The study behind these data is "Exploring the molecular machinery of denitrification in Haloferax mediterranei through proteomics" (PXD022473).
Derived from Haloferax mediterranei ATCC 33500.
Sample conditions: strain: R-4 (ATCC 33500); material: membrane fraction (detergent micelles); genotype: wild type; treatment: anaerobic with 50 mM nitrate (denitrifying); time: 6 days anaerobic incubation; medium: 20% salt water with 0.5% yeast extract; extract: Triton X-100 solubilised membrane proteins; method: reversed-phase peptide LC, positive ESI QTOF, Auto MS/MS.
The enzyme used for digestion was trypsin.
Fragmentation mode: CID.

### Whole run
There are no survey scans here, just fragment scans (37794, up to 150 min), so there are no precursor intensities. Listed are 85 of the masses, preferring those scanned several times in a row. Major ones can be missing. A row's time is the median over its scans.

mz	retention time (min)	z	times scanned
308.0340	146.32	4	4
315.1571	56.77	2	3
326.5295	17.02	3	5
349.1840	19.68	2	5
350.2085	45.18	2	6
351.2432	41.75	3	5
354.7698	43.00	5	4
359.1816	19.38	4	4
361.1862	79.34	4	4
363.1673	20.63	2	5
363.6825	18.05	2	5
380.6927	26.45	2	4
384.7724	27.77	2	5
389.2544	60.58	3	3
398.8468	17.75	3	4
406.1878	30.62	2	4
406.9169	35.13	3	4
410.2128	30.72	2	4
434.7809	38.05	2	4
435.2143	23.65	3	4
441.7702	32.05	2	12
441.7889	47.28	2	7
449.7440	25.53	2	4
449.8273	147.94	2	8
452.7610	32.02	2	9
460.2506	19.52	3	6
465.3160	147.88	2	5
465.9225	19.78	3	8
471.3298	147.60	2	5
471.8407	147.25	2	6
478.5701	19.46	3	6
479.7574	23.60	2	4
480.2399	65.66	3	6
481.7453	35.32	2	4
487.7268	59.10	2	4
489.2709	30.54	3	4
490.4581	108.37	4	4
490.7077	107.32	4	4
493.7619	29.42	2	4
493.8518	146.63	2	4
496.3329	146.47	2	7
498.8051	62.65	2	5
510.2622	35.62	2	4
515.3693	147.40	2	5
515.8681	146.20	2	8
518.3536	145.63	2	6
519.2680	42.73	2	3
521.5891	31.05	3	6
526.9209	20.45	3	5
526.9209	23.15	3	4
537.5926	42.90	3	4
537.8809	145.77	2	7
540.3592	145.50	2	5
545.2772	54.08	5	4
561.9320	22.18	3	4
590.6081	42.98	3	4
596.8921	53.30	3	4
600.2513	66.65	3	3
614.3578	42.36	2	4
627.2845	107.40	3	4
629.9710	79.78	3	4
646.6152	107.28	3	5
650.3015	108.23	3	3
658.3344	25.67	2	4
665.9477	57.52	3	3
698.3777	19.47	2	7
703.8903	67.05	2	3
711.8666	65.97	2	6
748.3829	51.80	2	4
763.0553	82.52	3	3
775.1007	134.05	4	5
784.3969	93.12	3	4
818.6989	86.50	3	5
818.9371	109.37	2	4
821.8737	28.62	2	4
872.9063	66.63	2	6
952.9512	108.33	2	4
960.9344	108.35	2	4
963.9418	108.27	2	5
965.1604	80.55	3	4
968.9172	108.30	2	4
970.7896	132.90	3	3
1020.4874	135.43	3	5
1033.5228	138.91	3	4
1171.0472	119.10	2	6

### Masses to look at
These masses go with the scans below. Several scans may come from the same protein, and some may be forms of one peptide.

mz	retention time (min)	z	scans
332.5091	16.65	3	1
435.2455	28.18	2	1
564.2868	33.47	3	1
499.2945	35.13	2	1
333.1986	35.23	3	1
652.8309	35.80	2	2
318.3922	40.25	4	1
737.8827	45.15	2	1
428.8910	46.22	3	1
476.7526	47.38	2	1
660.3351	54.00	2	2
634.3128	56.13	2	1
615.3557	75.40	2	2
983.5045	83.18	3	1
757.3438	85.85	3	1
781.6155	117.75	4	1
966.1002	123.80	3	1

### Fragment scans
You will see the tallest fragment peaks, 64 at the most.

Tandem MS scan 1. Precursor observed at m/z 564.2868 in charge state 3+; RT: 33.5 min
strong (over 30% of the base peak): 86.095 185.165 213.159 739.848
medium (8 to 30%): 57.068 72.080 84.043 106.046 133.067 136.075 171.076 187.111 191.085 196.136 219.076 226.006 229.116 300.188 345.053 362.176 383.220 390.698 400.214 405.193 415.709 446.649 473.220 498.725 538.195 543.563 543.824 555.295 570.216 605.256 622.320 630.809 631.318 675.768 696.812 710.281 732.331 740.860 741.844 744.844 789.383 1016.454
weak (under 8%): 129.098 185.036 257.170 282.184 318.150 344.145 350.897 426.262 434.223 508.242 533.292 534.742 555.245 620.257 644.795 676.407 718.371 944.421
Sequence: IVSMVEDAQANKTER, 0.90
From: P-type Cu(+) transporter (zntA1, I3RAY9)
Fragment matches:
718.37	y6
630.81	y11++
739.85	y13++
789.38	y14++
213.16	b2
300.19	b3
508.24	y9-NH3++
282.18	b3-H2O
185.17	a2
229.12	int VE
344.15	int VED
72.08	Imm-V
84.04	Imm-E-H2O
86.10	Imm-L/I

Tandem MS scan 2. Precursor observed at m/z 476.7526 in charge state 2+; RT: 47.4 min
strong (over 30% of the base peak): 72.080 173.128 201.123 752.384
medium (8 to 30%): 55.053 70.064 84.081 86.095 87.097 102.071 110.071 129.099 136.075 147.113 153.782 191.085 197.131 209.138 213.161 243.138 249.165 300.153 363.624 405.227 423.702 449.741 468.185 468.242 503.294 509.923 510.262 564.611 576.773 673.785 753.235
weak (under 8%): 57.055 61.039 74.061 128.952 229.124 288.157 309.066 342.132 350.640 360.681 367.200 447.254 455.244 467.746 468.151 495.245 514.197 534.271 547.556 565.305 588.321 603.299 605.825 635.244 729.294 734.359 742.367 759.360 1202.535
Sequence: none found

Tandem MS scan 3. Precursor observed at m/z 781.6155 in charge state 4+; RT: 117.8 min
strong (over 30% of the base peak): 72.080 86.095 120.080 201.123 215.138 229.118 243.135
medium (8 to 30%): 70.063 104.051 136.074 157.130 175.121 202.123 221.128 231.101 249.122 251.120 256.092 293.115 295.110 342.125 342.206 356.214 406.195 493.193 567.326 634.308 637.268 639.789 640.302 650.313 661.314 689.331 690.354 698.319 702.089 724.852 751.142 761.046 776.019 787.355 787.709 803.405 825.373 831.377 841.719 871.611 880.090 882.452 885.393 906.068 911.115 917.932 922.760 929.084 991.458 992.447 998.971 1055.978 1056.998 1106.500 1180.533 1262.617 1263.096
Sequence: DLLEYMFTEFDDGVAVGSHDPSMIAHAR, 0.90
From: proline dehydrogenase (yusM, I3R3V4)
Fragment matches:
175.12	y1
567.33	y5
882.45	y8
689.33	y13++
724.85	y14++
917.93	y18++
991.46	y19++
661.31	y19+++
1055.98	y20++
1106.50	y21++
229.12	b2
342.21	b3
634.31	b5
201.12	a2
221.13	int FT-CO
249.12	int FT
293.12	int EY
295.11	int YM
356.21	int LLE
406.20	int LEY
493.19	int TEFD
70.06	Imm-P
72.08	Imm-V
86.10	Imm-L/I
104.05	Imm-M
120.08	Imm-F
136.07	Imm-Y

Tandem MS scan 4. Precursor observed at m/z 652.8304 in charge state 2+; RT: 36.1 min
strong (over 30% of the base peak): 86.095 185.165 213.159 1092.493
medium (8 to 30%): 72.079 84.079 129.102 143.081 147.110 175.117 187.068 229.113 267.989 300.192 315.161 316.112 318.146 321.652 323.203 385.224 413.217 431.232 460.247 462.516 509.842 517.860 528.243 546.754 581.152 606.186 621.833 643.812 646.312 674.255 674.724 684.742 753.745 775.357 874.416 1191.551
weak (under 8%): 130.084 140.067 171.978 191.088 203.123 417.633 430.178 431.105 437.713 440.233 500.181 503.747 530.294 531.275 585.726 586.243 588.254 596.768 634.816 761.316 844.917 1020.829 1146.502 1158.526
Relative to scan 1, this peptide measures about 386.19 Da lighter. Recurring here: that scan's b2 and b3. Moved by the same mass, divided by the ion's charge: scan 1's y11++ to 437.71 (y8++ here), y13++ to 546.75 (y10++ here).
Sequence: IVSMVEDAQANK, 0.99
From: P-type Cu(+) transporter (zntA1, I3RAY9)
Fragment matches:
147.11	y1
460.25	y4
531.28	y5
646.31	y6
775.36	y7
874.42	y8
437.71	y8++
1092.49	y10
546.75	y10++
1191.55	y11
213.16	b2
300.19	b3
431.23	b4
530.29	b5
1158.53	b11
129.10	y1-H2O
130.08	y1-NH3
315.16	y3-NH3
413.22	b4-H2O
185.17	a2
643.81	p-H2O++
187.07	int DA
316.11	int EDA
318.15	int VSM
72.08	Imm-V
84.08	Imm-K-NH3
86.10	Imm-L/I

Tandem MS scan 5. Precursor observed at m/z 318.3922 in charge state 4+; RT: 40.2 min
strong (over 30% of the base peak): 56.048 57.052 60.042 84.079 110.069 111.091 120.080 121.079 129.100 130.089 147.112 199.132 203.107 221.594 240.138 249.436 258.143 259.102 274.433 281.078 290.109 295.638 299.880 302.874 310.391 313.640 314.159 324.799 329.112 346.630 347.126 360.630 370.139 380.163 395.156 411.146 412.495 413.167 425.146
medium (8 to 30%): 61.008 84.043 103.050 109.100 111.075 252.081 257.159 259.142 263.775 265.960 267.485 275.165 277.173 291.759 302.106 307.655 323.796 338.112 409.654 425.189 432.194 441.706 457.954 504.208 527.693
Sequence: none found

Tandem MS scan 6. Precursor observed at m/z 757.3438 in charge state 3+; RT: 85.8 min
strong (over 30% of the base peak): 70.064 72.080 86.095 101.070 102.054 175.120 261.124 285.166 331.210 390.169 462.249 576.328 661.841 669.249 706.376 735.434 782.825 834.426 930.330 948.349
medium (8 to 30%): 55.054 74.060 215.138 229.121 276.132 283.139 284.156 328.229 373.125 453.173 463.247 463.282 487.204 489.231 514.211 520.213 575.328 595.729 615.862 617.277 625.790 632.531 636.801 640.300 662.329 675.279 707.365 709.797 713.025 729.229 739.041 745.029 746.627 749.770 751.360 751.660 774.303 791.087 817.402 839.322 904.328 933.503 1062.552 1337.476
Sequence: DMHDQYGTPYEVQMLMGVR, 0.99
From: proline dehydrogenase (yusM, I3R3V4)
Fragment matches:
175.12	y1
331.21	y3
462.25	y4
575.33	y5
706.38	y6
834.43	y7
933.50	y8
1062.55	y9
661.84	y11++
948.35	b8
669.25	b11++
782.83	b13++
817.40	y7-NH3
930.33	b8-H2O
595.73	b10-H2O++
709.80	b12-H2O++
774.30	b13-NH3++
839.32	b14-H2O++
751.66	p-NH3+++
229.12	int EV
261.12	int PY
390.17	int PYE
70.06	Imm-P
72.08	Imm-V
74.06	Imm-T
86.10	Imm-L/I
101.07	Imm-Q
102.05	Imm-E

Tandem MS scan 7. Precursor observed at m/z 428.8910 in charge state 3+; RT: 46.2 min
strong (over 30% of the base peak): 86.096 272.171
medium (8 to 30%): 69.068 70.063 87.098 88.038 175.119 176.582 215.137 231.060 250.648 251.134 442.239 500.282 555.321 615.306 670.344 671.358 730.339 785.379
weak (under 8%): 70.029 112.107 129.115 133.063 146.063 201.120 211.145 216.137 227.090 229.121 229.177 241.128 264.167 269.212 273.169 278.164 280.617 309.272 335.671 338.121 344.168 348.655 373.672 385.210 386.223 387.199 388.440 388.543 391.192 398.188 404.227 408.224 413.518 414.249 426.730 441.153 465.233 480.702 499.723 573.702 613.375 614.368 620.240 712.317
Sequence: RLDGIDDIDPR, 0.99
From: P-type Cu(+) transporter (zntA1, I3RAY9)
Fragment matches:
175.12	y1
272.17	y2
387.20	y3
500.28	y4
250.65	y4++
615.31	y5
730.34	y6
442.24	b4
555.32	b5
278.16	b5++
670.34	b6
785.38	b7
712.32	y6-H2O
499.72	y9-NH3++
129.12	a1
231.06	int DD
70.06	Imm-P
86.10	Imm-L/I
88.04	Imm-D
87.10	Imm-L/I isotope

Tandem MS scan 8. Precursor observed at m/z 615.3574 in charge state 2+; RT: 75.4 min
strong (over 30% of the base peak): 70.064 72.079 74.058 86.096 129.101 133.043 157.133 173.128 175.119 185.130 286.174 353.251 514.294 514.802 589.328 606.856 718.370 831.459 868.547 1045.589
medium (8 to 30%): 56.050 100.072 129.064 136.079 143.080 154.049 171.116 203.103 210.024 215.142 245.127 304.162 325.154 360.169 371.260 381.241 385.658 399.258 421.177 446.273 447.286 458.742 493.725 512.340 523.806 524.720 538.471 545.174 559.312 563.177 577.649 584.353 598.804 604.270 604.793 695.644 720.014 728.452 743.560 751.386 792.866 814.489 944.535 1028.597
Sequence: LATLIETIAER, 0.99
From: Iron transporter (iucA, I3R9H0)
Fragment matches:
175.12	y1
304.16	y2
589.33	y5
718.37	y6
831.46	y7
944.54	y8
1045.59	y9
185.13	b2
286.17	b3
399.26	b4
512.34	b5
514.29	y9-H2O++
157.13	a2
86.10	Imm-L/I

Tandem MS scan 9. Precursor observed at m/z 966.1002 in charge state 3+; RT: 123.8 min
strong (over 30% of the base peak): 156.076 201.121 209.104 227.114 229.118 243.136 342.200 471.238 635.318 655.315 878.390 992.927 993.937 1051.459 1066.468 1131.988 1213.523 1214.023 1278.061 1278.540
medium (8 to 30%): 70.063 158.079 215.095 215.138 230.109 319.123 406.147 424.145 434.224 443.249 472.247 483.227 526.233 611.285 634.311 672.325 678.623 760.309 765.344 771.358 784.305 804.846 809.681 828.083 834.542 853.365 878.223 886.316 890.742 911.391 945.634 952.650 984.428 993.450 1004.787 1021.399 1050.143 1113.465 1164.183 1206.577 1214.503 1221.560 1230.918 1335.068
Against scan 3, this peptide measures about 227.15 Da lighter. The peaks in common include that scan's b2, b3 and b5. Shifted by that mass, divided by the ion's charge: that scan's y14++ to 611.29 (y12++ here), y21++ to 992.93 (y19++ here).
Sequence: DLLEYMFTEFDDGVAVGSHDPSMIAH, 0.90
From: proline dehydrogenase (yusM, I3R3V4)
Fragment matches:
156.08	y1
227.11	y2
655.32	y6
1051.46	y10
526.23	y10++
1221.56	y12
611.29	y12++
992.93	y19++
1066.47	y20++
1131.99	y21++
229.12	b2
342.20	b3
471.24	b4
634.31	b5
765.34	b6
1213.52	b22++
209.10	y2-H2O
201.12	a2
443.25	a4
70.06	Imm-P
1214.02	b22++ isotope

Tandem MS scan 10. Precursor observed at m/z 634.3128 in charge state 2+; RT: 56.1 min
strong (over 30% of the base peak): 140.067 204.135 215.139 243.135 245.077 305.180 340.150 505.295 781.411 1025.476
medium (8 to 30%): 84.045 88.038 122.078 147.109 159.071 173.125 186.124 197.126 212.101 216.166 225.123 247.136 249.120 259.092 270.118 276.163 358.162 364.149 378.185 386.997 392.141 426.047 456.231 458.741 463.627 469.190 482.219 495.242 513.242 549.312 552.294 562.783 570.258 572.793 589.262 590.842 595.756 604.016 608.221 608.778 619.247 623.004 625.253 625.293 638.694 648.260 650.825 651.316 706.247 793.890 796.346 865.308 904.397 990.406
Sequence: EIDEFESITGK, 0.99
From: P-type Cu(+) transporter (zntA1, I3RAY9)
Fragment matches:
204.14	y2
305.18	y3
505.30	y5
781.41	y7
1025.48	y9
513.24	y9++
243.14	b2
358.16	b3
186.12	y2-H2O
225.12	b2-H2O
340.15	b3-H2O
469.19	b4-H2O
215.14	a2
625.29	p-H2O++
364.15	int FES
84.05	Imm-E-H2O
88.04	Imm-D

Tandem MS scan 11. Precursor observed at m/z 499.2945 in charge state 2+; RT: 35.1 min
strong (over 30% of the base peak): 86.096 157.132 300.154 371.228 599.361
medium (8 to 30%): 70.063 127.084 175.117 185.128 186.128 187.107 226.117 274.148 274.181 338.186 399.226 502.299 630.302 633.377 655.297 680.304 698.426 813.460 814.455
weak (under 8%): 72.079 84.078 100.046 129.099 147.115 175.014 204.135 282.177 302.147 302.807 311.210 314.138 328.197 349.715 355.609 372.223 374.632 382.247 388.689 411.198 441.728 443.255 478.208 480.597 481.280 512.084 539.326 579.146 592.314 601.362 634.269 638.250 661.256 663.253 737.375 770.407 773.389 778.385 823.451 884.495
Sequence: LADVPGK(carb)VR, 0.85; something else, 0.15
From: proline dehydrogenase (yusM, I3R3V4)
Fragment matches:
175.12	y1
599.36	y5
698.43	y6
349.72	y6++
813.46	y7
884.50	y8
185.13	b2
300.15	b3
399.23	b4
823.45	b8
157.13	a2
371.23	a4
328.20	int GK(carb)V
70.06	Imm-P
72.08	Imm-V
86.10	Imm-L/I

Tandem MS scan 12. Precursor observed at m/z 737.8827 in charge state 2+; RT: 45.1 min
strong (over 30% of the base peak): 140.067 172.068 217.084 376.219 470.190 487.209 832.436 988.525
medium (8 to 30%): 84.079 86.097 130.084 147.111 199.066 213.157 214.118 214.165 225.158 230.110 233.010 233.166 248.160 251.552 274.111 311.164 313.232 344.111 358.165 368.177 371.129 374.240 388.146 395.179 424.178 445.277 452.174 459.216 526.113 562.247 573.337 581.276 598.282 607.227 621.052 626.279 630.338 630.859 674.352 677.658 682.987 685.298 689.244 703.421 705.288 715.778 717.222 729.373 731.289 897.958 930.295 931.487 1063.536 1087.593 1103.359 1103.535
Sequence: TDGNVGVC(cam)VQANLK, 0.90
From: proline dehydrogenase (yusM, I3R3V4)
Fragment matches:
147.11	y1
374.24	y3
445.28	y4
573.34	y5
832.44	y7
988.53	y9
1087.59	y10
217.08	b2
388.15	b4
470.19	b5-NH3
626.28	b7-NH3
84.08	Imm-K-NH3
86.10	Imm-L/I

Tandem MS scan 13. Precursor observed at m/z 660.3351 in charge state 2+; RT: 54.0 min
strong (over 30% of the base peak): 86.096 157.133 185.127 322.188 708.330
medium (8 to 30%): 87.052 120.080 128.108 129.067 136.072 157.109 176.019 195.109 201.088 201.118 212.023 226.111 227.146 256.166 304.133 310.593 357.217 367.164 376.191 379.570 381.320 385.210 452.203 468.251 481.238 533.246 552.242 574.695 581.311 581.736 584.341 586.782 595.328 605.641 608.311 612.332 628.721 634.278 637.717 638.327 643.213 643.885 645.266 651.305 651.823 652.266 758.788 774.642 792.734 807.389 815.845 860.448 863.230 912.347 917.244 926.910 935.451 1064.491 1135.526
Sequence: AIAEQVGVDDFR, 0.99
From: P-type Cu(+) transporter (zntA1, I3RAY9)
Fragment matches:
322.19	y2
552.24	y4
651.31	y5
708.33	y6
807.39	y7
935.45	y8
1064.49	y9
1135.53	y10
185.13	b2
256.17	b3
385.21	b4
612.33	b6
157.11	y1-H2O
634.28	y5-NH3
157.13	a2
584.34	a6
651.82	p-NH3++
201.09	int AE
86.10	Imm-L/I
120.08	Imm-F

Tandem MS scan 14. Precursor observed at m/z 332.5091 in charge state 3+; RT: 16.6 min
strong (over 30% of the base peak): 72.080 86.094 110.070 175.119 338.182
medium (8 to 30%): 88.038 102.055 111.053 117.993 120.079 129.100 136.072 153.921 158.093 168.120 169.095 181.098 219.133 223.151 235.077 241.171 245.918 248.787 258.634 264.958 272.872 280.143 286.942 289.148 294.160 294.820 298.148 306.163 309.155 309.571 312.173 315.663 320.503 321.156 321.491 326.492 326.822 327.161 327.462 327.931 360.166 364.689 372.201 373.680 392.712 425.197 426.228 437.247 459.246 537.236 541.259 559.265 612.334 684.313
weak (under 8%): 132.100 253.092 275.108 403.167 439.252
Sequence: SKVDEVYR, 0.90
From: proline dehydrogenase (yusM, I3R3V4)
Fragment matches:
175.12	y1
338.18	y2
437.25	y3
219.13	y3++
559.27	b5
280.14	b5++
158.09	y1-NH3
321.16	y2-NH3
541.26	b5-H2O
72.08	Imm-V
88.04	Imm-D
102.06	Imm-E

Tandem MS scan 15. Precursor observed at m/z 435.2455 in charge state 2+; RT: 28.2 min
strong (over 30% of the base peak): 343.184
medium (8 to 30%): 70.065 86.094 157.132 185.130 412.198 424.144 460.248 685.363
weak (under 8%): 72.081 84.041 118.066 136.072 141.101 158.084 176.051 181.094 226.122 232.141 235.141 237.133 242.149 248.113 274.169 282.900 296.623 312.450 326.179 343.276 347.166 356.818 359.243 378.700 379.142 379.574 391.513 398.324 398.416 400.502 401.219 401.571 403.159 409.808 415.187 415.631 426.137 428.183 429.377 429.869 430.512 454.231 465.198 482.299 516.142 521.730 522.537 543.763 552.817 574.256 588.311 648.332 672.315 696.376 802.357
Sequence: LAPQLDGR, 0.99
From: Bifunctional molybdopterin-guanine dinucleotide biosynthesis protein MobB/MoaE (moaE, I3R5Y2)
Fragment matches:
232.14	y2
347.17	y3
460.25	y4
588.31	y5
685.36	y6
343.18	y6++
378.70	y7++
185.13	b2
157.13	a2
242.15	int QL
454.23	int PQLD
70.07	Imm-P
86.09	Imm-L/I

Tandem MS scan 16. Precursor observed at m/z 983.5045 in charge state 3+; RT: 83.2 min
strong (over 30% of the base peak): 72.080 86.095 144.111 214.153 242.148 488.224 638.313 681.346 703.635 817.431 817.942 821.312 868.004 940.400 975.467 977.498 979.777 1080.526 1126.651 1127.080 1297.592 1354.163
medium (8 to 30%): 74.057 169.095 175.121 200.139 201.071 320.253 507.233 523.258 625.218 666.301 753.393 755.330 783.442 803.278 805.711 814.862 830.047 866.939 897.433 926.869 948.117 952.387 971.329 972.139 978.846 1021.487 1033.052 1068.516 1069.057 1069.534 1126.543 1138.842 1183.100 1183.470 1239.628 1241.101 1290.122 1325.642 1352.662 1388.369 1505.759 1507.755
Sequence: QLGATNLDGC(cam)VSVKPSQIGLDVSDTAFR, 0.90
From: proline dehydrogenase (yusM, I3R3V4)
Fragment matches:
175.12	y1
1080.53	y10
1505.76	y14
753.39	y14++
817.43	y15++
1239.63	y23++
1290.12	y24++
1325.64	y25++
1354.16	y26++
242.15	b2
1127.08	b22++
681.35	b7-NH3
214.15	a2
977.50	p-H2O+++
72.08	Imm-V
86.10	Imm-L/I

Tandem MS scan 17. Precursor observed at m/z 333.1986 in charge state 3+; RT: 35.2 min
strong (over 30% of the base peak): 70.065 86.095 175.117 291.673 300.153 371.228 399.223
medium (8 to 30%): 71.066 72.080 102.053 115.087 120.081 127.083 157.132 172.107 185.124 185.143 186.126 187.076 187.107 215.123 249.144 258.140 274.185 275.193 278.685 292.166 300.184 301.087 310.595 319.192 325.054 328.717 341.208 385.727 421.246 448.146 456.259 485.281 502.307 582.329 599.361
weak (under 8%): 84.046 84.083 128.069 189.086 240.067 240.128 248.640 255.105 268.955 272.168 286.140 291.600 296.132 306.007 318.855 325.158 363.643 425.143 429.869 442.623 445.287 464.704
Same neutral mass as scan 11, in a different charge state and at about the same time. The peaks in common include scan 11's b3, b4, y1 and y5.
Sequence: LADVPGK(carb)VR, 0.90
From: proline dehydrogenase (yusM, I3R3V4)
Fragment matches:
175.12	y1
274.19	y2
445.29	y3
502.31	y4
599.36	y5
300.18	y5++
300.15	b3
399.22	b4
485.28	y4-NH3
582.33	y5-NH3
291.67	y5-NH3++
341.21	y6-NH3++
157.13	a2
371.23	a4
286.14	int ADV
70.07	Imm-P
72.08	Imm-V
86.10	Imm-L/I

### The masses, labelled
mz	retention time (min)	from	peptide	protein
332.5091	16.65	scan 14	SKVDEVYR	yusM
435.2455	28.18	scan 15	LAPQLDGR	moaE
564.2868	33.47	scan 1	IVSMVEDAQANKTER	zntA1
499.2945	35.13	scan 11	LADVPGK(carb)VR	yusM
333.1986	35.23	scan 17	LADVPGK(carb)VR	yusM
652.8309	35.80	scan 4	IVSMVEDAQANK	zntA1
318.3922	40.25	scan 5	unlabelled	-
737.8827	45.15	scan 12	TDGNVGVC(cam)VQANLK	yusM
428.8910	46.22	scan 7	RLDGIDDIDPR	zntA1
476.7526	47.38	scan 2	unlabelled	-
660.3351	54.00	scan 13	AIAEQVGVDDFR	zntA1
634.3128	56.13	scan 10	EIDEFESITGK	zntA1
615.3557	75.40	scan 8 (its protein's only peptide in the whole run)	LATLIETIAER	iucA (rests on one peptide)
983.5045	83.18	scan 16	QLGATNLDGC(cam)VSVKPSQIGLDVSDTAFR	yusM
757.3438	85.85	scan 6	DMHDQYGTPYEVQMLMGVR	yusM
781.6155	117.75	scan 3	DLLEYMFTEFDDGVAVGSHDPSMIAHAR	yusM
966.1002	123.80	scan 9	DLLEYMFTEFDDGVAVGSHDPSMIAH	yusM

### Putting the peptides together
- Scans 1, 4, 7, 10 and 13: 5 peptides of P-type Cu(+) transporter (zntA1, I3RAY9). These scans cover residues 79-89, 441-455, 606-616 and 735-746 of its 882 residues.
- Scans 3, 6, 9, 11, 12, 14, 16 and 17: 7 peptides of proline dehydrogenase (yusM, I3R3V4). These scans cover residues 60-87, 128-141, 150-158 and 176-230 of its 279 residues.